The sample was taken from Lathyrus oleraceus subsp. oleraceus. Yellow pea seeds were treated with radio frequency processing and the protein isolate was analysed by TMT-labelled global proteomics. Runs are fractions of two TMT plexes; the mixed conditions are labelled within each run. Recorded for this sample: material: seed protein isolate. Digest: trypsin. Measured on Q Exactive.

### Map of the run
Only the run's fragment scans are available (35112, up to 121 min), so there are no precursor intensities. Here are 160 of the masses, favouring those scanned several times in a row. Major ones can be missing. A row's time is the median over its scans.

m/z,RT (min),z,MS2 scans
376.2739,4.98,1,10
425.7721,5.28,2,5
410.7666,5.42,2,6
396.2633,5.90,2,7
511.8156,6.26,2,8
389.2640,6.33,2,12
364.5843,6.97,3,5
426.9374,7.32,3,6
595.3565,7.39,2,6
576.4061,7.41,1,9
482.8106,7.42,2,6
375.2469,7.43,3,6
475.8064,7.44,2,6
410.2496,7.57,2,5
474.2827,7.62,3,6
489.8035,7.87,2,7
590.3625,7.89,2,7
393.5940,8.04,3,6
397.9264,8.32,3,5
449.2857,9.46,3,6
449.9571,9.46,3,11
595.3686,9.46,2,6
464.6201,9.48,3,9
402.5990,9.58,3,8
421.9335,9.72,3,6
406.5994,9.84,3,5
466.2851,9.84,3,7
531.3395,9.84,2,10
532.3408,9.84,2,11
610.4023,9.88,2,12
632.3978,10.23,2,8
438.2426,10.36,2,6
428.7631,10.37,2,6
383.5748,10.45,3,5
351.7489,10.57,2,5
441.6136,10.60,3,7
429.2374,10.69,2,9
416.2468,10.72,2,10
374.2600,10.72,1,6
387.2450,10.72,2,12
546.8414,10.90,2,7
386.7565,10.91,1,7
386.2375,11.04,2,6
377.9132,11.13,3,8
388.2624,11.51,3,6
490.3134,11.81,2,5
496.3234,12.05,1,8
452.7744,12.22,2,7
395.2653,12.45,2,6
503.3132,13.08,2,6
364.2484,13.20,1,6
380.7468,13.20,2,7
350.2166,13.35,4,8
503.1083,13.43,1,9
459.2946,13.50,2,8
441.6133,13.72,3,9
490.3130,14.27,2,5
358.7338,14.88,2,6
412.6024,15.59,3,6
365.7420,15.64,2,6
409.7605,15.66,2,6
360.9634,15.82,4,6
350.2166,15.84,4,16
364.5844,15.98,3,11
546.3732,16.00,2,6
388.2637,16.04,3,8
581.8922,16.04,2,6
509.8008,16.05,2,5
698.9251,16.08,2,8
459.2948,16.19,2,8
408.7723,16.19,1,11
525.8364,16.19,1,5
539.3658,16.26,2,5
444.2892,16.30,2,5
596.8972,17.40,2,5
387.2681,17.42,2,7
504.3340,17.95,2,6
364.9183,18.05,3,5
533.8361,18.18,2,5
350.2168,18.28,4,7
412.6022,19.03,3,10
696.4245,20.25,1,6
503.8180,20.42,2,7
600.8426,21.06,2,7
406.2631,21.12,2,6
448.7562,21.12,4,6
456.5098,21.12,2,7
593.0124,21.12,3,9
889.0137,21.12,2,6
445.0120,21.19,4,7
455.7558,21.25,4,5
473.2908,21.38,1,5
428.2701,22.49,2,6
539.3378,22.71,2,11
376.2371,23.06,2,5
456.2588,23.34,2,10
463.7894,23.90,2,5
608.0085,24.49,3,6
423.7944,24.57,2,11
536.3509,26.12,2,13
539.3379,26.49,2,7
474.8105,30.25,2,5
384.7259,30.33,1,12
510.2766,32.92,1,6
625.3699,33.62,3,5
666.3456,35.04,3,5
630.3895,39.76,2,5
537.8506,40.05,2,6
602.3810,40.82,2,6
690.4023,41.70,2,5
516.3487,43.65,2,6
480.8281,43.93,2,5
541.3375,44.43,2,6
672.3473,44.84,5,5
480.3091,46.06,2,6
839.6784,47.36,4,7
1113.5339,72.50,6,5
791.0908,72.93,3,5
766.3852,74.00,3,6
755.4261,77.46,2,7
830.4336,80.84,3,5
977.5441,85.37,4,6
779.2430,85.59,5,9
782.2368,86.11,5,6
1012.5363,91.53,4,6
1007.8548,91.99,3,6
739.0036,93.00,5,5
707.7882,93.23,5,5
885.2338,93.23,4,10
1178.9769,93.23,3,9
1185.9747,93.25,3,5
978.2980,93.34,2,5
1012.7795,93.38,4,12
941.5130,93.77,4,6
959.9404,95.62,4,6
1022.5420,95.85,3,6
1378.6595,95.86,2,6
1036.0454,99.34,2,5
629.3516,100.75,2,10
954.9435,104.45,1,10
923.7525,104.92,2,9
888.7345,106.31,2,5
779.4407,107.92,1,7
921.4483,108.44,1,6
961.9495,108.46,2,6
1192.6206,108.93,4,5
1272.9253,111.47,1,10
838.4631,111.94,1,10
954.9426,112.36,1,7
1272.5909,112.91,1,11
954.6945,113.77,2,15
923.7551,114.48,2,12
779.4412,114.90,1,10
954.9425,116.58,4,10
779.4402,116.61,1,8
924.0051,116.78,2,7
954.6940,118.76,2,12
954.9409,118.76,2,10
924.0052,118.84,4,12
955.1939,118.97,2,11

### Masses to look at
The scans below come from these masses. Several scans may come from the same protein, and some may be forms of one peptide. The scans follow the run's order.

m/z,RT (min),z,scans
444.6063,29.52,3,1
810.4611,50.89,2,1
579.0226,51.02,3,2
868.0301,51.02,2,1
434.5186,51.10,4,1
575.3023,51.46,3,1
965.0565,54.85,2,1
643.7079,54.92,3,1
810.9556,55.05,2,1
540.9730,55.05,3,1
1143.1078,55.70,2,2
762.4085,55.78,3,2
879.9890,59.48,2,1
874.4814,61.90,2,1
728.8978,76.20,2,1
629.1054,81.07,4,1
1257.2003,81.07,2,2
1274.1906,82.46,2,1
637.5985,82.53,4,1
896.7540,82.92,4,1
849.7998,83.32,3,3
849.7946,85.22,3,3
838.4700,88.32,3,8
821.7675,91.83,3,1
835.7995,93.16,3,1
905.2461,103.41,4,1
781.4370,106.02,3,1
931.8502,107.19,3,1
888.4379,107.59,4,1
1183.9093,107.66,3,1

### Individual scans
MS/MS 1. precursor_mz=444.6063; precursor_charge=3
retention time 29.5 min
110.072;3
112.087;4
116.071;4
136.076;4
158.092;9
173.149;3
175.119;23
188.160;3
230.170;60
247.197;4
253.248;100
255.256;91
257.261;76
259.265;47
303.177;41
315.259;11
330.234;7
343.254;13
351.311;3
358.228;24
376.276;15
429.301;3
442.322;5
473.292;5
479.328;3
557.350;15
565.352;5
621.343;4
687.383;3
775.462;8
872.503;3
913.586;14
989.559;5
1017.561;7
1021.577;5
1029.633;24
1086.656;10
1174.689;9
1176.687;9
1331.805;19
Suggested sequence: (tmt)-IVDK(tmt)DGAR
Confidence: 99%
Fragment assignments:
- 175.119: y1
- 303.177: y3
- 775.462: y5
- 989.559: y7
- 343.254: b1
- 442.322: b2
- 557.350: b3
- 1029.633: b5
- 1086.656: b6
- 158.092: y1-NH3
- 315.259: a1
- 1331.805: p
- 687.383: int. VDK(tmt)D
- 112.087: Imm-R-NH3
- 230.170: intact tag

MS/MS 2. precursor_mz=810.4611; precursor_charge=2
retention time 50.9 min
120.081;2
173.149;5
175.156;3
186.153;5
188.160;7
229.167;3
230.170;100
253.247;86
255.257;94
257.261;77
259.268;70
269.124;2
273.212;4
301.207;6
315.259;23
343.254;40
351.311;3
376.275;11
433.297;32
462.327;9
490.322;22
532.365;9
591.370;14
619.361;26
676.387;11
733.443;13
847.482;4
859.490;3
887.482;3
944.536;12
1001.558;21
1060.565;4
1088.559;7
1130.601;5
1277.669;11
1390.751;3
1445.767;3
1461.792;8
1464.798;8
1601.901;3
Suggested sequence: (tmt)-LFEGPNGGSVGK(tmt)
Confidence: 99%
Fragment assignments:
- 376.275: y1
- 433.297: y2
- 532.365: y3
- 733.443: y6
- 847.482: y7
- 944.536: y8
- 1001.558: y9
- 1130.601: y10
- 1277.669: y11
- 343.254: b1
- 490.322: b2
- 619.361: b3
- 676.387: b4
- 887.482: b6
- 1088.559: b9
- 315.259: a1
- 462.327: a2
- 591.370: a3
- 859.490: a6
- 1060.565: a9
- 269.124: int. GPN
- 120.081: Imm-F
- 230.170: intact tag

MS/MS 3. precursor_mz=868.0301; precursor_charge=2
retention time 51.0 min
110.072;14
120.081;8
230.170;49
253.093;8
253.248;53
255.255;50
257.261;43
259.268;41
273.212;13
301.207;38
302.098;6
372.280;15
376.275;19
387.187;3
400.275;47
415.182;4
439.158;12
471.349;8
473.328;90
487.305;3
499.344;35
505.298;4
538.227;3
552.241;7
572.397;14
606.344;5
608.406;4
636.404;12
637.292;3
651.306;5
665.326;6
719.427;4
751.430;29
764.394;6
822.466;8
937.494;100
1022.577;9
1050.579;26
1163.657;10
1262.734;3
Suggested sequence: (tmt)-AVVHDADLIVPK(tmt)
Confidence: 99%
Fragment assignments:
- 376.275: y1
- 473.328: y2
- 572.397: y3
- 301.207: b1
- 400.275: b2
- 499.344: b3
- 636.404: b4
- 751.430: b5
- 822.466: b6
- 937.494: b7
- 1050.579: b8
- 1163.657: b9
- 1262.734: b10
- 273.212: a1
- 372.280: a2
- 471.349: a3
- 608.406: a4
- 1022.577: a8
- 253.093: int. HD
- 302.098: int. DAD
- 415.182: int. DADL
- 439.158: int. HDAD
- 110.072: Imm-H
- 230.170: intact tag

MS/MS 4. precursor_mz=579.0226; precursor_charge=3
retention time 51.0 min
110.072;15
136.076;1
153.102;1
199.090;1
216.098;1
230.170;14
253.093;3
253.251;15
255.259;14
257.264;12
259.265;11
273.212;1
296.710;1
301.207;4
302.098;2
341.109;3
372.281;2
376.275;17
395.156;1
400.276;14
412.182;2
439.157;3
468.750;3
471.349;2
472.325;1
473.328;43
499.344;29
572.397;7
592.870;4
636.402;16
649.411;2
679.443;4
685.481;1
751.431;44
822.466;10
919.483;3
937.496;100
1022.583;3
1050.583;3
Same neutral mass as scan 3, in a different charge state and at about the same time. Shared peaks include that scan's b4, b5, b6, b7, b8, y1, y2 and y3.
Suggested sequence: (tmt)-AVVHDADLIVPK(tmt)
Confidence: 99%
Fragment assignments:
- 376.275: y1
- 473.328: y2
- 572.397: y3
- 685.481: y4
- 301.207: b1
- 400.276: b2
- 499.344: b3
- 636.402: b4
- 751.431: b5
- 822.466: b6
- 937.496: b7
- 1050.583: b8
- 919.483: b7-H2O
- 273.212: a1
- 372.281: a2
- 471.349: a3
- 1022.583: a8
- 253.093: int. HD
- 302.098: int. DAD
- 439.157: int. HDAD
- 110.072: Imm-H
- 230.170: intact tag

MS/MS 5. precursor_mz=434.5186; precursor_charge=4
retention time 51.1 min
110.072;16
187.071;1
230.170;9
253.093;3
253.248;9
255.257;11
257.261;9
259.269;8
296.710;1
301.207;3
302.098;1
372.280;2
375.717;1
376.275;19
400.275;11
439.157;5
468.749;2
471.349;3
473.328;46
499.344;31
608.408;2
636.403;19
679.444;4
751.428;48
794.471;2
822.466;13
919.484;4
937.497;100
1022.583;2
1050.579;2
Same neutral mass as scan 3, at another charge and at about the same time. Shared peaks include that scan's b3, b4, b5, b6, b7, b8, y1 and y2.
Suggested sequence: (tmt)-AVVHDADLIVPK(tmt)
Confidence: 99%
Fragment assignments:
- 376.275: y1
- 473.328: y2
- 301.207: b1
- 400.275: b2
- 499.344: b3
- 636.403: b4
- 751.428: b5
- 822.466: b6
- 937.497: b7
- 1050.579: b8
- 919.484: b7-H2O
- 372.280: a2
- 471.349: a3
- 608.408: a4
- 794.471: a6
- 1022.583: a8
- 187.071: int. DA
- 253.093: int. HD
- 302.098: int. DAD
- 439.157: int. HDAD
- 110.072: Imm-H
- 230.170: intact tag

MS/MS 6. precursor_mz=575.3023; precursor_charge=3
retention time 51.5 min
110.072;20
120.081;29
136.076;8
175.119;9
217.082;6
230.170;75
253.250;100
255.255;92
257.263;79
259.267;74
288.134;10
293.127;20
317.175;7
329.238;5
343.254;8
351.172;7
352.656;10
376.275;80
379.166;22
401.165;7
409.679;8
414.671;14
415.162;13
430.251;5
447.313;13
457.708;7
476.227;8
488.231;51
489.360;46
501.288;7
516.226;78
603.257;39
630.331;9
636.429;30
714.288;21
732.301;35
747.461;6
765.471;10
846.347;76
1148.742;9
Suggested sequence: [+229.1629]-C[+45.9877]HSENLEFLK[+229.1629]
Confidence: 90%
Fragment assignments:
- 376.275: y1
- 489.360: y2
- 636.429: y3
- 765.471: y4
- 379.166: b1
- 516.226: b2
- 603.257: b3
- 732.301: b4
- 846.347: b5
- 747.461: y4-H2O
- 293.127: b3-H2O^2+
- 714.288: b4-H2O
- 414.671: b5-H2O^2+
- 415.162: b5-NH3^2+
- 351.172: a1
- 488.231: a2
- 217.082: int. SE
- 110.072: Imm-H
- 120.081: Imm-F
- 230.170: intact tag

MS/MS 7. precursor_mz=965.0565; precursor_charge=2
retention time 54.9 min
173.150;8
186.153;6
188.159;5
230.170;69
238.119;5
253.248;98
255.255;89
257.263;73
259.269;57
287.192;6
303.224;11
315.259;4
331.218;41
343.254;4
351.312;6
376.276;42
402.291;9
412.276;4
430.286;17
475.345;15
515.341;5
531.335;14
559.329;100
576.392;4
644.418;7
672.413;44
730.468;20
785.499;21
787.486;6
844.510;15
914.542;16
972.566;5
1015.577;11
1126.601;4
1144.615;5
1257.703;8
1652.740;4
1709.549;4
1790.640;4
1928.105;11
Suggested sequence: (tmt)-TVEILEGNGGPGTVK(tmt)
Confidence: 99%
Fragment assignments:
- 376.276: y1
- 475.345: y2
- 576.392: y3
- 730.468: y5
- 787.486: y6
- 844.510: y7
- 1015.577: y9
- 1144.615: y10
- 1257.703: y11
- 331.218: b1
- 430.286: b2
- 559.329: b3
- 672.413: b4
- 785.499: b5
- 914.542: b6
- 1126.601: y10-H2O
- 412.276: b2-H2O
- 303.224: a1
- 402.291: a2
- 531.335: a3
- 644.418: a4
- 230.170: intact tag

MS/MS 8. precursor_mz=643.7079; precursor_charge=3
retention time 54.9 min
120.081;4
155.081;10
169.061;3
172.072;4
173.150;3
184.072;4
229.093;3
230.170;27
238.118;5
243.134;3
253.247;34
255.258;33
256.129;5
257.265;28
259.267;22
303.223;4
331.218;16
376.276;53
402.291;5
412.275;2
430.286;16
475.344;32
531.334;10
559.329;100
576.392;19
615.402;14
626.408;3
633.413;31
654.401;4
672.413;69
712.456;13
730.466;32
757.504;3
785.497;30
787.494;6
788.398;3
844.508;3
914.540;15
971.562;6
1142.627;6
Same neutral mass as scan 7, in a different charge state and at about the same time. Recurring here: that scan's b5, b6, y1, y2, y3, y5, y6 and y7.
Suggested sequence: (tmt)-TVEILEGNGGPGTVK(tmt)
Confidence: 99%
Fragment assignments:
- 376.276: y1
- 475.344: y2
- 576.392: y3
- 633.413: y4
- 730.466: y5
- 787.494: y6
- 844.508: y7
- 331.218: b1
- 430.286: b2
- 559.329: b3
- 672.413: b4
- 785.497: b5
- 914.540: b6
- 971.562: b7
- 1142.627: b9
- 615.402: y4-H2O
- 712.456: y5-H2O
- 412.275: b2-H2O
- 654.401: b4-H2O
- 303.223: a1
- 402.291: a2
- 531.334: a3
- 757.504: a5
- 155.081: int. GP
- 172.072: int. GN
- 229.093: int. GNG
- 238.118: int. PGT-H2O
- 243.134: int. EI
- 256.129: int. PGT
- 230.170: intact tag

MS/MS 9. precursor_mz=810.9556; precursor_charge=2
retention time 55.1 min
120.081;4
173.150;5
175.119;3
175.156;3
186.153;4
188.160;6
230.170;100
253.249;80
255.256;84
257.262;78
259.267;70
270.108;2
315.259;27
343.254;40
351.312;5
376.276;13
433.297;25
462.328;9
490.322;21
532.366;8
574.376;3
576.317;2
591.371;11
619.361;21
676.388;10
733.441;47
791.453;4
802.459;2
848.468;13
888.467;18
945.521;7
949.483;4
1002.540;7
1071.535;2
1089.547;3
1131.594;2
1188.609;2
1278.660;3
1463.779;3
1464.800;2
Relative to scan 2, this peptide measures about 0.99 Da heavier. Recurring here: scan 2's b1, b2, b3, b4, y1, y2, y3 and y6. Moved by the same mass: that scan's b6 to 888.467, b9 to 1089.547, y7 to 848.468, y8 to 945.521, y9 to 1002.540.
Suggested sequence: (tmt)-LFEGPN(deam)GGSVGK(tmt)
Confidence: 99%
Fragment assignments:
- 376.276: y1
- 433.297: y2
- 532.366: y3
- 733.441: y6
- 848.468: y7
- 945.521: y8
- 1002.540: y9
- 1131.594: y10
- 1278.660: y11
- 343.254: b1
- 490.322: b2
- 619.361: b3
- 676.388: b4
- 888.467: b6
- 1089.547: b9
- 1188.609: b10
- 1071.535: b9-H2O
- 315.259: a1
- 462.328: a2
- 591.371: a3
- 270.108: int. GPN(deam)
- 120.081: Imm-F
- 230.170: intact tag

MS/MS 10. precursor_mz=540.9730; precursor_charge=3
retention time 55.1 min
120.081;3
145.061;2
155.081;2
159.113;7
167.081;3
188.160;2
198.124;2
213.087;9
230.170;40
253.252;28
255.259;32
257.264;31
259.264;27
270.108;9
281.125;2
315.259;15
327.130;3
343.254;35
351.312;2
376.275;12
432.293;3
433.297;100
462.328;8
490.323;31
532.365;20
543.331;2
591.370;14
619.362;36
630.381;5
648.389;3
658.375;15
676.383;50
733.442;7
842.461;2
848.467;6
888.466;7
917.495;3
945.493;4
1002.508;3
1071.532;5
The same neutral mass as scan 9, in a different charge state and at about the same time. The peaks in common include that scan's b3, b4, b6, y1, y2, y3, y6 and y7.
Suggested sequence: (tmt)-LFEGPN(deam)GGSVGK(tmt)
Confidence: 99%
Fragment assignments:
- 376.275: y1
- 433.297: y2
- 532.365: y3
- 733.442: y6
- 848.467: y7
- 343.254: b1
- 490.323: b2
- 619.362: b3
- 676.383: b4
- 888.466: b6
- 945.493: b7
- 1002.508: b8
- 658.375: b4-H2O
- 1071.532: b9-H2O
- 315.259: a1
- 462.328: a2
- 591.370: a3
- 648.389: a4
- 917.495: a7
- 145.061: int. GS
- 155.081: int. GP
- 213.087: int. PN(deam)
- 270.108: int. GPN(deam)
- 327.130: int. GPN(deam)G
- 120.081: Imm-F
- 230.170: intact tag

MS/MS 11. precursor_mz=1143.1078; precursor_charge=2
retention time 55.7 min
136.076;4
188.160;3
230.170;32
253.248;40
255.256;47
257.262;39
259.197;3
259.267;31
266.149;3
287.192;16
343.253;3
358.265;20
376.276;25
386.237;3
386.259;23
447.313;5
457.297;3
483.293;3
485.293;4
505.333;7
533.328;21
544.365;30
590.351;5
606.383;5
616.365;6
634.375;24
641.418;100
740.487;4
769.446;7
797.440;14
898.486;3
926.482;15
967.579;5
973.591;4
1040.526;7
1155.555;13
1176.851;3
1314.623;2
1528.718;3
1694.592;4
Suggested sequence: (tmt)-GVFTYENDTTSTVPPAK(tmt)
Confidence: 99%
Fragment assignments:
- 376.276: y1
- 447.313: y2
- 544.365: y3
- 641.418: y4
- 740.487: y5
- 287.192: b1
- 386.259: b2
- 533.328: b3
- 634.375: b4
- 797.440: b5
- 926.482: b6
- 1040.526: b7
- 1155.555: b8
- 616.365: b4-H2O
- 259.197: a1
- 358.265: a2
- 505.333: a3
- 606.383: a4
- 769.446: a5
- 898.486: a6
- 266.149: int. PPA
- 136.076: Imm-Y
- 230.170: intact tag

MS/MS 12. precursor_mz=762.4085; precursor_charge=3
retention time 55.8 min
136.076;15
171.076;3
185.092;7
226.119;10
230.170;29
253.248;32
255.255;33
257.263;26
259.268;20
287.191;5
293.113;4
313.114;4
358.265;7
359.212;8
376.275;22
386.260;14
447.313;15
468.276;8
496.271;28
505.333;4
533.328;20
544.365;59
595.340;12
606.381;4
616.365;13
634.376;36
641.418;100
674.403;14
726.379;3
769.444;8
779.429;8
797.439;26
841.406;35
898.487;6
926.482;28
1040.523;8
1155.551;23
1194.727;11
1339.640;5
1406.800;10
Same neutral mass as scan 11, in a different charge state and at about the same time. Recurring here: scan 11's b5, b6, b7, b8, y1, y2, y3 and y4.
Suggested sequence: (tmt)-GVFTYENDTTSTVPPAK(tmt)
Confidence: 99%
Fragment assignments:
- 376.275: y1
- 447.313: y2
- 544.365: y3
- 641.418: y4
- 287.191: b1
- 386.260: b2
- 533.328: b3
- 634.376: b4
- 797.439: b5
- 926.482: b6
- 1040.523: b7
- 1155.551: b8
- 616.365: b4-H2O
- 779.429: b5-H2O
- 1339.640: b10-H2O
- 358.265: a2
- 505.333: a3
- 606.381: a4
- 769.444: a5
- 898.487: a6
- 293.113: int. YE
- 136.076: Imm-Y
- 230.170: intact tag

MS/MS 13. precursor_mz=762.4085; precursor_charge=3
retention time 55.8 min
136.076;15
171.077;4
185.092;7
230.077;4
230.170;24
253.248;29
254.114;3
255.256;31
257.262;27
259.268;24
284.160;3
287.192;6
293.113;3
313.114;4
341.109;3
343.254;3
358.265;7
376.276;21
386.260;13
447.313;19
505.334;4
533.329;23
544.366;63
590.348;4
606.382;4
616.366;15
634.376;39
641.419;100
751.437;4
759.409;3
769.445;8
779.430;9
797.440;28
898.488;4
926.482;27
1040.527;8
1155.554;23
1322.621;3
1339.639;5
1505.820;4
The same precursor as scan 12 and at about the same time. The peaks in common include that scan's b5, b6, b7, b8, y1, y2, y3 and y4.
Suggested sequence: (tmt)-GVFTYENDTTSTVPPAK(tmt)
Confidence: 99%
Fragment assignments:
- 376.276: y1
- 447.313: y2
- 544.366: y3
- 641.419: y4
- 287.192: b1
- 386.260: b2
- 533.329: b3
- 634.376: b4
- 797.440: b5
- 926.482: b6
- 1040.527: b7
- 1155.554: b8
- 616.366: b4-H2O
- 779.430: b5-H2O
- 1339.639: b10-H2O
- 358.265: a2
- 505.334: a3
- 606.382: a4
- 769.445: a5
- 898.488: a6
- 230.077: int. ND
- 293.113: int. YE
- 136.076: Imm-Y
- 230.170: intact tag

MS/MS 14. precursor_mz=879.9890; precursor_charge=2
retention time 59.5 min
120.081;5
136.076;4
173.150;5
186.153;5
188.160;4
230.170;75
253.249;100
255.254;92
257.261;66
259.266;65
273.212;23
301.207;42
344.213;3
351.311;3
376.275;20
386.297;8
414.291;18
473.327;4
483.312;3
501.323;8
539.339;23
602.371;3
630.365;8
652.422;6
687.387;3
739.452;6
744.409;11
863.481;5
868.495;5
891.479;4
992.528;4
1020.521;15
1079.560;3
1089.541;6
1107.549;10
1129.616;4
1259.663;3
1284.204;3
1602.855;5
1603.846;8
Suggested sequence: (tmt)-AISEGGFESLYK(tmt)
Confidence: 99%
Fragment assignments:
- 376.275: y1
- 539.339: y2
- 652.422: y3
- 739.452: y4
- 868.495: y5
- 1129.616: y8
- 301.207: b1
- 414.291: b2
- 501.323: b3
- 630.365: b4
- 687.387: b5
- 744.409: b6
- 891.479: b7
- 1020.521: b8
- 1107.549: b9
- 483.312: b3-H2O
- 1089.541: b9-H2O
- 273.212: a1
- 386.297: a2
- 473.327: a3
- 602.371: a4
- 863.481: a7
- 992.528: a8
- 1079.560: a9
- 120.081: Imm-F
- 136.076: Imm-Y
- 230.170: intact tag

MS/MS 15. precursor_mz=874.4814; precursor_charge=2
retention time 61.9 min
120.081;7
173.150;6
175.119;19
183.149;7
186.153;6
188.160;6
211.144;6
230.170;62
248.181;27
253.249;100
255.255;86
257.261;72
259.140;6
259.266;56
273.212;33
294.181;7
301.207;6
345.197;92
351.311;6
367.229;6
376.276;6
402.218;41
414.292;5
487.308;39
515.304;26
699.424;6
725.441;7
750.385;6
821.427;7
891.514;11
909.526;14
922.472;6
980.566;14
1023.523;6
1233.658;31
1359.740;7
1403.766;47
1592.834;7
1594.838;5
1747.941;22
Suggested sequence: (tmt)-N(deam)GIPLTTAAAANFTR
Confidence: 99%
Fragment assignments:
- 175.119: y1
- 750.385: y7
- 821.427: y8
- 922.472: y9
- 1023.523: y10
- 1233.658: y12
- 1403.766: y14
- 345.197: b1
- 402.218: b2
- 515.304: b3
- 725.441: b5
- 259.140: y2-NH3
- 909.526: b7-H2O
- 980.566: b8-H2O
- 487.308: a3
- 120.081: Imm-F
- 230.170: intact tag

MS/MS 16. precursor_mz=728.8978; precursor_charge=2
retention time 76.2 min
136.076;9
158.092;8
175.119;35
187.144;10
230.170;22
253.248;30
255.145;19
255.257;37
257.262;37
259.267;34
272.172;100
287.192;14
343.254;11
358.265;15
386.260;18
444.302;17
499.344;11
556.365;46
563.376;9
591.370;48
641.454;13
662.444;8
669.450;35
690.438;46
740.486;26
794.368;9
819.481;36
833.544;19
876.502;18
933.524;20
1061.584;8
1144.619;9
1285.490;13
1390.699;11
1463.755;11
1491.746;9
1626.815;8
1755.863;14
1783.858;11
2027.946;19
Suggested sequence: (tmt)-LTFVEGGQTLY
Confidence: 99%
Fragment assignments:
- 343.254: b1
- 444.302: b2
- 591.370: b3
- 690.438: b4
- 819.481: b5
- 876.502: b6
- 933.524: b7
- 1061.584: b8
- 1144.619: b9-H2O
- 563.376: a3
- 662.444: a4
- 136.076: Imm-Y
- 230.170: intact tag

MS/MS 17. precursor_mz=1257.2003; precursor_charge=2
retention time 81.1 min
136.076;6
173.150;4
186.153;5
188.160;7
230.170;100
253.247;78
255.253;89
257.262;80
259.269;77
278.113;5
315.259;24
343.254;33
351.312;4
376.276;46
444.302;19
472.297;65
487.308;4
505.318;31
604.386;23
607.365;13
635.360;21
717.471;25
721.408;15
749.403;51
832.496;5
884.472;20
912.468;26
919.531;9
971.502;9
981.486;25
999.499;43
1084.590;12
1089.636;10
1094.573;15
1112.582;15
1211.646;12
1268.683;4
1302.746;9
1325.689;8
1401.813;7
Suggested sequence: (tmt)-LEYNYSIVGGVGISDIVEK(tmt)
Confidence: 99%
Fragment assignments:
- 376.276: y1
- 505.318: y2
- 604.386: y3
- 717.471: y4
- 832.496: y5
- 919.531: y6
- 1089.636: y8
- 1302.746: y11
- 1401.813: y12
- 343.254: b1
- 472.297: b2
- 635.360: b3
- 749.403: b4
- 912.468: b5
- 999.499: b6
- 1112.582: b7
- 1211.646: b8
- 1268.683: b9
- 1325.689: b10
- 487.308: y2-H2O
- 981.486: b6-H2O
- 1094.573: b7-H2O
- 315.259: a1
- 444.302: a2
- 607.365: a3
- 721.408: a4
- 884.472: a5
- 971.502: a6
- 1084.590: a7
- 278.113: int. YN
- 136.076: Imm-Y
- 230.170: intact tag

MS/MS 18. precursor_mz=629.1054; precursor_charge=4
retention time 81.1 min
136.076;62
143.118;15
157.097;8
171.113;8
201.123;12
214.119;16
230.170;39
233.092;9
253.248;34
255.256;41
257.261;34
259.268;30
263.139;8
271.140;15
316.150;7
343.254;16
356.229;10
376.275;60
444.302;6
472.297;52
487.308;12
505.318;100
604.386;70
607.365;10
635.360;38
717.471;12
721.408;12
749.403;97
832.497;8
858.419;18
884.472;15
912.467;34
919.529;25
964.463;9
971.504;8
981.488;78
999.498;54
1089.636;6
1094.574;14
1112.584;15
Same neutral mass as scan 17, in a different charge state and at about the same time. The peaks in common include that scan's b7, y1, y2, y3, y4, y5, y6 and y8.
Suggested sequence: (tmt)-LEYNYSIVGGVGISDIVEK(tmt)
Confidence: 99%
Fragment assignments:
- 376.275: y1
- 505.318: y2
- 604.386: y3
- 717.471: y4
- 832.497: y5
- 919.529: y6
- 1089.636: y8
- 343.254: b1
- 472.297: b2
- 635.360: b3
- 749.403: b4
- 912.467: b5
- 999.498: b6
- 1112.584: b7
- 487.308: y2-H2O
- 981.488: b6-H2O
- 1094.574: b7-H2O
- 444.302: a2
- 607.365: a3
- 721.408: a4
- 884.472: a5
- 971.504: a6
- 143.118: int. GI-CO
- 157.097: int. VG
- 171.113: int. GI
- 201.123: int. SI
- 214.119: int. VGG
- 271.140: int. GGVG
- 316.150: int. ISD
- 136.076: Imm-Y
- 230.170: intact tag

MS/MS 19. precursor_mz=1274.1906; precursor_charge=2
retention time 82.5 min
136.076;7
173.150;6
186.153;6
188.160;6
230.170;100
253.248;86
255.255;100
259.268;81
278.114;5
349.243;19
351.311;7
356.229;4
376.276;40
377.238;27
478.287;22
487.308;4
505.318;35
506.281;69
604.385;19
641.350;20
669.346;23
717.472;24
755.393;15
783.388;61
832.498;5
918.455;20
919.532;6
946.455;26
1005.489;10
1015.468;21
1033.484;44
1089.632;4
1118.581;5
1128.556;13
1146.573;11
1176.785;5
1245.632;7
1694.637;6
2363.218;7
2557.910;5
Suggested sequence: (tmt)-FEYNYSIVGGVGISDIVEK(tmt)
Confidence: 99%
Fragment assignments:
- 376.276: y1
- 505.318: y2
- 604.385: y3
- 717.472: y4
- 832.498: y5
- 919.532: y6
- 1089.632: y8
- 377.238: b1
- 506.281: b2
- 669.346: b3
- 783.388: b4
- 946.455: b5
- 1033.484: b6
- 1146.573: b7
- 1245.632: b8
- 487.308: y2-H2O
- 1015.468: b6-H2O
- 1128.556: b7-H2O
- 349.243: a1
- 478.287: a2
- 641.350: a3
- 755.393: a4
- 918.455: a5
- 1005.489: a6
- 278.114: int. YN
- 136.076: Imm-Y
- 230.170: intact tag

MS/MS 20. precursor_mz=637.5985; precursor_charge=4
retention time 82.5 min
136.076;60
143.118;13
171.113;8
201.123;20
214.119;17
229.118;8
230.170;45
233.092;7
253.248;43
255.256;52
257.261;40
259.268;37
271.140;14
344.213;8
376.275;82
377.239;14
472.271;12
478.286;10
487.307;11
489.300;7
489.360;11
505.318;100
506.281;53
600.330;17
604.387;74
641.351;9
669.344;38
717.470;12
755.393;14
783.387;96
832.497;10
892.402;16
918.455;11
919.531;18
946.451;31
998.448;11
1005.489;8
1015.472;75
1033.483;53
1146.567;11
The same neutral mass as scan 19, at another charge and at about the same time. Shared peaks include that scan's b6, b7, y1, y2, y3, y4, y5 and y6.
Suggested sequence: (tmt)-FEYNYSIVGGVGISDIVEK(tmt)
Confidence: 99%
Fragment assignments:
- 376.275: y1
- 505.318: y2
- 604.387: y3
- 717.470: y4
- 832.497: y5
- 919.531: y6
- 377.239: b1
- 506.281: b2
- 669.344: b3
- 783.387: b4
- 946.451: b5
- 1033.483: b6
- 1146.567: b7
- 487.307: y2-H2O
- 1015.472: b6-H2O
- 478.286: a2
- 641.351: a3
- 755.393: a4
- 918.455: a5
- 1005.489: a6
- 143.118: int. GI-CO
- 171.113: int. GI
- 201.123: int. SI
- 214.119: int. VGG
- 229.118: int. DI
- 271.140: int. GGVG
- 136.076: Imm-Y
- 230.170: intact tag

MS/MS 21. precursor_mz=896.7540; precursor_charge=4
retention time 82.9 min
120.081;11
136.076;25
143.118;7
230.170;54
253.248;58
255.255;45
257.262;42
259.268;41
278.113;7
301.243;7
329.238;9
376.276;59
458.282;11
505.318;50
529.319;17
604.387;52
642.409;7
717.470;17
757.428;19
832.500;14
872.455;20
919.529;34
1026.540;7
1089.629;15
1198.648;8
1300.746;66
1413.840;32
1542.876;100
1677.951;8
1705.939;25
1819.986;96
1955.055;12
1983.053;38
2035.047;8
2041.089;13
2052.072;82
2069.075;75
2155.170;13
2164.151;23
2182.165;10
Against scan 18, this peptide measures about 1070.59 Da heavier. Recurring here: that scan's y1, y2, y3, y4, y5, y6 and y8. Moved by the same mass: that scan's b1 to 1413.840 (b9 here), b2 to 1542.876 (b10 here), b3 to 1705.939 (b11 here), b4 to 1819.986 (b12 here), b5 to 1983.053 (b13 here).
Suggested sequence: (tmt)-VEAIDDAK(tmt)LEYNYSIVGGVGISDIVEK(tmt)
Confidence: 99%
Fragment assignments:
- 376.276: y1
- 505.318: y2
- 604.387: y3
- 717.470: y4
- 832.500: y5
- 919.529: y6
- 1089.629: y8
- 329.238: b1
- 458.282: b2
- 529.319: b3
- 642.409: b4
- 757.428: b5
- 872.455: b6
- 1300.746: b8
- 1413.840: b9
- 1542.876: b10
- 1705.939: b11
- 1819.986: b12
- 1983.053: b13
- 1198.648: b18^2+
- 2052.072: b14-H2O
- 1026.540: b14-H2O^2+
- 301.243: a1
- 1677.951: a11
- 1955.055: a13
- 278.113: int. YN
- 136.076: Imm-Y
- 230.170: intact tag

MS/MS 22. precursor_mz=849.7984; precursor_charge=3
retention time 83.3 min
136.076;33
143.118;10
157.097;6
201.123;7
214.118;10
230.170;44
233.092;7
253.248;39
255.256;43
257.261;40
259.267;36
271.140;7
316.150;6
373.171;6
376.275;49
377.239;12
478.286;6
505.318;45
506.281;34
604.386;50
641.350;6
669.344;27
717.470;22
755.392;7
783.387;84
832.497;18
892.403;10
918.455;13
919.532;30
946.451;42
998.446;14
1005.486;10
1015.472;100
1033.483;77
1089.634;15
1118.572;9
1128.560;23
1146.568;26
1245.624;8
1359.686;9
The same neutral mass as scan 19, in a different charge state. Recurring here: scan 19's b8, y1, y2, y3, y4, y5, y6 and y8.
Suggested sequence: (tmt)-FEYNYSIVGGVGISDIVEK(tmt)
Confidence: 99%
Fragment assignments:
- 376.275: y1
- 505.318: y2
- 604.386: y3
- 717.470: y4
- 832.497: y5
- 919.532: y6
- 1089.634: y8
- 377.239: b1
- 506.281: b2
- 669.344: b3
- 783.387: b4
- 946.451: b5
- 1033.483: b6
- 1146.568: b7
- 1245.624: b8
- 1359.686: b10
- 1015.472: b6-H2O
- 1128.560: b7-H2O
- 478.286: a2
- 641.350: a3
- 755.392: a4
- 918.455: a5
- 1005.486: a6
- 1118.572: a7
- 157.097: int. VG
- 201.123: int. SI
- 214.118: int. VGG
- 271.140: int. GGVG
- 316.150: int. ISD
- 373.171: int. GISD
- 136.076: Imm-Y
- 230.170: intact tag

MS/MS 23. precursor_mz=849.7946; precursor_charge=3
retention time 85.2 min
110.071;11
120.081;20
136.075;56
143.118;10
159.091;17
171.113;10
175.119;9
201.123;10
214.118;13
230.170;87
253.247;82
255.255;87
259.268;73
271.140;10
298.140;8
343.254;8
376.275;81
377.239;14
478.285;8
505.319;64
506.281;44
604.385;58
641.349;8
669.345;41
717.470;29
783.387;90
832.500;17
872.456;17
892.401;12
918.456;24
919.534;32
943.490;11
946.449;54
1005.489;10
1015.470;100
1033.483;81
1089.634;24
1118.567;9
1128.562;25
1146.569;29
Same neutral mass as scan 20, at another charge, but 3 min later. Shared peaks include scan 20's b6, b7, y1, y2, y3, y4, y5 and y6.
Suggested sequence: (tmt)-FEYNYSIVGGVGISDIVEK(tmt)
Confidence: 99%
Fragment assignments:
- 376.275: y1
- 505.319: y2
- 604.385: y3
- 717.470: y4
- 832.500: y5
- 919.534: y6
- 1089.634: y8
- 377.239: b1
- 506.281: b2
- 669.345: b3
- 783.387: b4
- 946.449: b5
- 1033.483: b6
- 1146.569: b7
- 1015.470: b6-H2O
- 1128.562: b7-H2O
- 478.285: a2
- 641.349: a3
- 918.456: a5
- 1005.489: a6
- 1118.567: a7
- 143.118: int. GI-CO
- 171.113: int. GI
- 201.123: int. SI
- 214.118: int. VGG
- 271.140: int. GGVG
- 120.081: Imm-F
- 136.075: Imm-Y
- 230.170: intact tag

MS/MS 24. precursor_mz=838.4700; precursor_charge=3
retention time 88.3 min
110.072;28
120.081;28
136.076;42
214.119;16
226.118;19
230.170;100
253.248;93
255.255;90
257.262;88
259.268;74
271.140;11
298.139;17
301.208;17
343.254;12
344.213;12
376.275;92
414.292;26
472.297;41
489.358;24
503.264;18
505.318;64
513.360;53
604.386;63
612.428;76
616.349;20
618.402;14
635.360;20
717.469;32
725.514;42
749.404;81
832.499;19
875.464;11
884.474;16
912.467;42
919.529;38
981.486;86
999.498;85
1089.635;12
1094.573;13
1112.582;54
The same neutral mass as scan 17, in a different charge state, but 7 min later. Recurring here: scan 17's b7, y1, y2, y3, y4, y5, y6 and y8.
Suggested sequence: (tmt)-LEYNYSIVGGVGISDIVEK(tmt)
Confidence: 99%
Fragment assignments:
- 376.275: y1
- 505.318: y2
- 604.386: y3
- 717.469: y4
- 832.499: y5
- 919.529: y6
- 1089.635: y8
- 343.254: b1
- 472.297: b2
- 635.360: b3
- 749.404: b4
- 912.467: b5
- 999.498: b6
- 1112.582: b7
- 981.486: b6-H2O
- 1094.573: b7-H2O
- 884.474: a5
- 214.119: int. VGG
- 271.140: int. GGVG
- 136.076: Imm-Y
- 230.170: intact tag

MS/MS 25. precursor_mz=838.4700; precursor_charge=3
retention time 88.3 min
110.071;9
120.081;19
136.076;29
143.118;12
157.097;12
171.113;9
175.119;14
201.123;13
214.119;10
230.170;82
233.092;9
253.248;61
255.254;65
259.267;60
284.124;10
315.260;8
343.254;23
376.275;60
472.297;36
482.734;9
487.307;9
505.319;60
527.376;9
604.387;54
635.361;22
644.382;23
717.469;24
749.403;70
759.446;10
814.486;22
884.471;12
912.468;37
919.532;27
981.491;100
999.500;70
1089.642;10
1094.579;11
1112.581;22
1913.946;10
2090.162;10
Same precursor as scan 24 and at about the same time. Shared peaks include that scan's b6, b7, y1, y2, y3, y4, y6 and y8.
Suggested sequence: (tmt)-LEYNYSIVGGVGISDIVEK(tmt)
Confidence: 99%
Fragment assignments:
- 376.275: y1
- 505.319: y2
- 604.387: y3
- 717.469: y4
- 919.532: y6
- 1089.642: y8
- 343.254: b1
- 472.297: b2
- 635.361: b3
- 749.403: b4
- 912.468: b5
- 999.500: b6
- 1112.581: b7
- 487.307: y2-H2O
- 814.486: y5-H2O
- 981.491: b6-H2O
- 1094.579: b7-H2O
- 315.260: a1
- 884.471: a5
- 143.118: int. GI-CO
- 157.097: int. VG
- 171.113: int. GI
- 201.123: int. SI
- 214.119: int. VGG
- 136.076: Imm-Y
- 230.170: intact tag

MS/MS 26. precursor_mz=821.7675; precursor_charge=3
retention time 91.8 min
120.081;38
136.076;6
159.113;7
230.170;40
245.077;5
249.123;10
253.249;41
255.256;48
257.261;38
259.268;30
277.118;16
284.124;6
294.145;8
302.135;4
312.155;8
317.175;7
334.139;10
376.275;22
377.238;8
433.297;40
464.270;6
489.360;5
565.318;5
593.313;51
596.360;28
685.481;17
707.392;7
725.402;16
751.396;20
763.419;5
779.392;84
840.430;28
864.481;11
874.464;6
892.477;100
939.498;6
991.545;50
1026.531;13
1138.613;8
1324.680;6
Suggested sequence: (tmt)-FSEWLVFEGISVDEYGK(tmt)
Confidence: 99%
Fragment assignments:
- 376.275: y1
- 433.297: y2
- 596.360: y3
- 725.402: y4
- 840.430: y5
- 939.498: y6
- 1026.531: y7
- 377.238: b1
- 464.270: b2
- 593.313: b3
- 779.392: b4
- 892.477: b5
- 991.545: b6
- 1138.613: b7
- 1324.680: b9
- 707.392: y4-H2O
- 874.464: b5-H2O
- 565.318: a3
- 751.396: a4
- 864.481: a5
- 245.077: int. DE
- 249.123: int. FE-CO
- 277.118: int. FE
- 284.124: int. SVD-H2O
- 302.135: int. SVD
- 334.139: int. FEG
- 120.081: Imm-F
- 136.076: Imm-Y
- 230.170: intact tag

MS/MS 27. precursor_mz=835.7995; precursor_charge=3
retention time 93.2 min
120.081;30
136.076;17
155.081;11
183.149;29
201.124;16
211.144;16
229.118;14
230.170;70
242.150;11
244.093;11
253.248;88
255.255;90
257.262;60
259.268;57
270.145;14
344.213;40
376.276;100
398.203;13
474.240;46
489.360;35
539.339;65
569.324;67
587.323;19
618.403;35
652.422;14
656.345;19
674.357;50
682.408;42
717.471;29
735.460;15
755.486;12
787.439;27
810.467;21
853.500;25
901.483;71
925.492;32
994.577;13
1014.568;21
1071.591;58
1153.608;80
Suggested sequence: (tmt)-EDISINLGPLEELSNLYK(tmt)
Confidence: 99%
Fragment assignments:
- 376.276: y1
- 539.339: y2
- 652.422: y3
- 853.500: y5
- 474.240: b2
- 587.323: b3
- 674.357: b4
- 787.439: b5
- 901.483: b6
- 1014.568: b7
- 1071.591: b8
- 656.345: b4-H2O
- 155.081: int. GP
- 183.149: int. PL-CO
- 201.124: int. IS
- 211.144: int. PL
- 229.118: int. DI
- 136.076: Imm-Y
- 230.170: intact tag
Probable co-eluting peptide: (tmt)-NPQLQDLDIFVNYVEIK(tmt), 3+, precursor 836.14. Ions: y2 489.360, b3 569.324, y3 618.403, b4 682.408, y4 717.471, b5 810.467, b6 925.492, y6 994.577, b8 1153.608

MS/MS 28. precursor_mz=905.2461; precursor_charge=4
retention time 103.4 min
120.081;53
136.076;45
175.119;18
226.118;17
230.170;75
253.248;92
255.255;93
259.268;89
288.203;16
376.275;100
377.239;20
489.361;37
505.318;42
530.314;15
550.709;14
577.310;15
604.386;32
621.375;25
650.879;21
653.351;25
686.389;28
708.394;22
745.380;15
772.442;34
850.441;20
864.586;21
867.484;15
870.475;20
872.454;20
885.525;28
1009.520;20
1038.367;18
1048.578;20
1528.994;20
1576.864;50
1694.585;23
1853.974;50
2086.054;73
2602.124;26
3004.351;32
Relative to scan 22, this peptide measures about 1070.58 Da heavier. The peaks in common include that scan's y1, y2 and y3. Shifted by that mass: that scan's b2 to 1576.864 (b10 here), b4 to 1853.974 (b12 here).
Suggested sequence: (tmt)-VEAIDDAK(tmt)FEYNYSIVGGVGISDIVEK(tmt)
Confidence: 90%
Fragment assignments:
- 376.275: y1
- 505.318: y2
- 604.386: y3
- 872.454: b6
- 650.879: b8^2+
- 1576.864: b10
- 870.475: b11^2+
- 1853.974: b12
- 2086.054: b14-H2O
- 120.081: Imm-F
- 136.076: Imm-Y
- 230.170: intact tag

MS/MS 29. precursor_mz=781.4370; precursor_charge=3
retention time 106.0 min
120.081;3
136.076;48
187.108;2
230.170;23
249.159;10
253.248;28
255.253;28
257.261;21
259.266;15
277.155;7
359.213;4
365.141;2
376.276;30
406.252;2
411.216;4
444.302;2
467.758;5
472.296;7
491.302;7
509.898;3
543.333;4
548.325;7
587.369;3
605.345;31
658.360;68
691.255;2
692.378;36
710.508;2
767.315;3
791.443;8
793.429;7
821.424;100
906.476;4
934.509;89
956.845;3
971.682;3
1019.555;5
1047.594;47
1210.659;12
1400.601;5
Suggested sequence: (tmt)-ELADYIIYIIDVSGGDK(tmt)
Confidence: 99%
Fragment assignments:
- 376.276: y1
- 491.302: y2
- 548.325: y3
- 605.345: y4
- 692.378: y5
- 791.443: y6
- 906.476: y7
- 1019.555: y8
- 359.213: b1
- 472.296: b2
- 543.333: b3
- 658.360: b4
- 821.424: b5
- 934.509: b6
- 1047.594: b7
- 1210.659: b8
- 444.302: a2
- 793.429: a5
- 187.108: int. VS
- 249.159: int. YI-CO
- 277.155: int. YI
- 136.076: Imm-Y
- 230.170: intact tag

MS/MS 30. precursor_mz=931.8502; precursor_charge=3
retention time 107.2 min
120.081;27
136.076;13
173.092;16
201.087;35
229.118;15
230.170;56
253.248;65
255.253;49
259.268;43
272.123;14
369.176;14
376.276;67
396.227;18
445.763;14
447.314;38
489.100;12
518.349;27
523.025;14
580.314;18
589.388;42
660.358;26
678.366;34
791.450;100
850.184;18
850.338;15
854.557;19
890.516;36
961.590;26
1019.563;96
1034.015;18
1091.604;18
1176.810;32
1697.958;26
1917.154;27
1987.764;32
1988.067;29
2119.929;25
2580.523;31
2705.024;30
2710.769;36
Suggested sequence: (tmt)-GVEYLVEASAAEAEAISATLAAAK(tmt)
Confidence: 90%
Fragment assignments:
- 376.276: y1
- 447.314: y2
- 518.349: y3
- 589.388: y4
- 961.590: y8
- 678.366: b4
- 791.450: b5
- 890.516: b6
- 1019.563: b7
- 660.358: b4-H2O
- 272.123: int. AAE
- 136.076: Imm-Y
- 230.170: intact tag

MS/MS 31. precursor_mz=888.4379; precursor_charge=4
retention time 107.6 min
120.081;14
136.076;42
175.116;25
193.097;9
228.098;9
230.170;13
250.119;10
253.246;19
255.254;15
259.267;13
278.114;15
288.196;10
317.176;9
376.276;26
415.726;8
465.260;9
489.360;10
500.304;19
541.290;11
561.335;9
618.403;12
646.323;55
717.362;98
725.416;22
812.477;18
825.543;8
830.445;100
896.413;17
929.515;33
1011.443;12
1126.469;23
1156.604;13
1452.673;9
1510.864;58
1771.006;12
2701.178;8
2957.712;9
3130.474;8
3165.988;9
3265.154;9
Suggested sequence: [+229.1629]-ETADALVSTGLAELGYNYVNIDDC[+45.9877]WSSVIR via the M+1 peak
Confidence: 85%
Fragment assignments:
- 175.116: y1
- 561.335: y5
- 896.413: y7
- 1011.443: y8
- 1126.469: y9
- 1452.673: y12
- 646.323: b4
- 717.362: b5
- 830.445: b6
- 929.515: b7
- 1156.604: b10-H2O
- 250.119: int. YN-CO
- 278.114: int. YN
- 136.076: Imm-Y
- 230.170: intact tag

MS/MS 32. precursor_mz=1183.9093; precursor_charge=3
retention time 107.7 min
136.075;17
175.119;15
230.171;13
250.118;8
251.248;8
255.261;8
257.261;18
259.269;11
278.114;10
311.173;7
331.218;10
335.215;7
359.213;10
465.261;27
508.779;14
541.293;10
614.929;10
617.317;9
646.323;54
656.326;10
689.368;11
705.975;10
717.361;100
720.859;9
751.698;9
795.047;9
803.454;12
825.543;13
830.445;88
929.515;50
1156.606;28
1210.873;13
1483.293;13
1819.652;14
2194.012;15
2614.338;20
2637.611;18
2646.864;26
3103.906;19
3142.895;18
Suggested sequence: [+229.1629]-ETADALVSTGLAELGYNYVNIDDC[+45.9877]WSSVIR
Confidence: 60%
Fragment assignments:
- 175.119: y1
- 359.213: b1
- 646.323: b4
- 717.361: b5
- 830.445: b6
- 929.515: b7
- 1156.606: b10-H2O
- 331.218: a1
- 689.368: a5
- 250.118: int. YN-CO
- 278.114: int. YN
- 136.075: Imm-Y
- 230.171: intact tag

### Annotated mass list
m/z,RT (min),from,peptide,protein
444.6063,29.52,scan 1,(tmt)-IVDK(tmt)DGAR,Proteasome subunit beta (A0A9D4YHQ0)
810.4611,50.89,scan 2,(tmt)-LFEGPNGGSVGK(tmt),ABA-responsive protein ABR18 (Q06930)
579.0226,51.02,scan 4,(tmt)-AVVHDADLIVPK(tmt),ABA-responsive protein ABR18 (Q06930)
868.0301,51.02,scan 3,(tmt)-AVVHDADLIVPK(tmt),ABA-responsive protein ABR18 (Q06930)
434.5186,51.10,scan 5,(tmt)-AVVHDADLIVPK(tmt),ABA-responsive protein ABR18 (Q06930)
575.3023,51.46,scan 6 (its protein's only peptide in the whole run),[+229.1629]-C[+45.9877]HSENLEFLK[+229.1629],CHCH domain-containing protein (A0A9D4XM03) (rests on one peptide)
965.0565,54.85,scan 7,(tmt)-TVEILEGNGGPGTVK(tmt),ABA-responsive protein ABR18 (Q06930)
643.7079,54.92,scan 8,(tmt)-TVEILEGNGGPGTVK(tmt),ABA-responsive protein ABR18 (Q06930)
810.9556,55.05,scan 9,(tmt)-LFEGPN(deam)GGSVGK(tmt),ABA-responsive protein ABR18 (Q06930)
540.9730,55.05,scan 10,(tmt)-LFEGPN(deam)GGSVGK(tmt),ABA-responsive protein ABR18 (Q06930)
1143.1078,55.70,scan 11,(tmt)-GVFTYENDTTSTVPPAK(tmt),ABA-responsive protein ABR18 (Q06930)
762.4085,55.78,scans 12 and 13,(tmt)-GVFTYENDTTSTVPPAK(tmt),ABA-responsive protein ABR18 (Q06930)
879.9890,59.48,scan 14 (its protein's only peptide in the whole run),(tmt)-AISEGGFESLYK(tmt),GRAM domain-containing protein (A0A9D5B3C0) (rests on one peptide)
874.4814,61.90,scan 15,(tmt)-N(deam)GIPLTTAAAANFTR,Proteasome subunit beta (A0A9D4YHQ0)
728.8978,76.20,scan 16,(tmt)-LTFVEGGQTLY,ABA-responsive protein ABR18 (Q06930)
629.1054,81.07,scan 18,(tmt)-LEYNYSIVGGVGISDIVEK(tmt),a variant or close relative of ABA-responsive protein ABR18 (Q06930)
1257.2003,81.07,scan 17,(tmt)-LEYNYSIVGGVGISDIVEK(tmt),a variant or close relative of ABA-responsive protein ABR18 (Q06930)
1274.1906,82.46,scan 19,(tmt)-FEYNYSIVGGVGISDIVEK(tmt),ABA-responsive protein ABR18 (Q06930)
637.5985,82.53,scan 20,(tmt)-FEYNYSIVGGVGISDIVEK(tmt),ABA-responsive protein ABR18 (Q06930)
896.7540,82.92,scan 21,(tmt)-VEAIDDAK(tmt)LEYNYSIVGGVGISDIVEK(tmt),a variant or close relative of ABA-responsive protein ABR18 (Q06930)
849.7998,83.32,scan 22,(tmt)-FEYNYSIVGGVGISDIVEK(tmt),ABA-responsive protein ABR18 (Q06930)
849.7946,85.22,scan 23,(tmt)-FEYNYSIVGGVGISDIVEK(tmt),ABA-responsive protein ABR18 (Q06930)
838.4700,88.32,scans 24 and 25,(tmt)-LEYNYSIVGGVGISDIVEK(tmt),a variant or close relative of ABA-responsive protein ABR18 (Q06930)
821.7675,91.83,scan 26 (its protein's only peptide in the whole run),(tmt)-FSEWLVFEGISVDEYGK(tmt),Formamidase (A0A9D4XB55) (rests on one peptide)
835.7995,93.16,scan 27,(tmt)-EDISINLGPLEELSNLYK(tmt),Urease accessory protein G (A0A9D4ZX84)
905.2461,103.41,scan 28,(tmt)-VEAIDDAK(tmt)FEYNYSIVGGVGISDIVEK(tmt),ABA-responsive protein ABR18 (Q06930)
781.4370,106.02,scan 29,(tmt)-ELADYIIYIIDVSGGDK(tmt),Urease accessory protein G (A0A9D4ZX84)
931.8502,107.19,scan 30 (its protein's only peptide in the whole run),(tmt)-GVEYLVEASAAEAEAISATLAAAK(tmt),Serine/threonine-protein phosphatase (A0A9D4ZZL7) (rests on one peptide)
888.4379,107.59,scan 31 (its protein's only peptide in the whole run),[+229.1629]-ETADALVSTGLAELGYNYVNIDDC[+45.9877]WSSVIR via the M+1 peak,Alpha-galactosidase (A0A9D4WQZ0) (rests on one peptide)
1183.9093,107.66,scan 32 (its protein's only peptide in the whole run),[+229.1629]-ETADALVSTGLAELGYNYVNIDDC[+45.9877]WSSVIR (uncertain),"Alpha-galactosidase (A0A9D4WQZ0), if the peptide is right (rests on one peptide)"

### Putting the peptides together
- Scans 1 and 15: 2 peptides of Proteasome subunit beta (KIW84_025204, A0A9D4YHQ0). These scans cover residues 71-85 and 181-188 of its 205 residues.
- Scans 2, 3, 4, 5, 7, 8, 9, 10, 11, 12, 13, 16, 17, 18, 19, 20, 21, 22, 23, 24, 25 and 28: 9 peptides of ABA-responsive protein ABR18 (Q06930) or of its close relatives.
- Scans 27 and 29: 2 peptides of Urease accessory protein G (KIW84_072301, A0A9D4ZX84). These scans cover residues 143-160 and 180-196 of its 273 residues.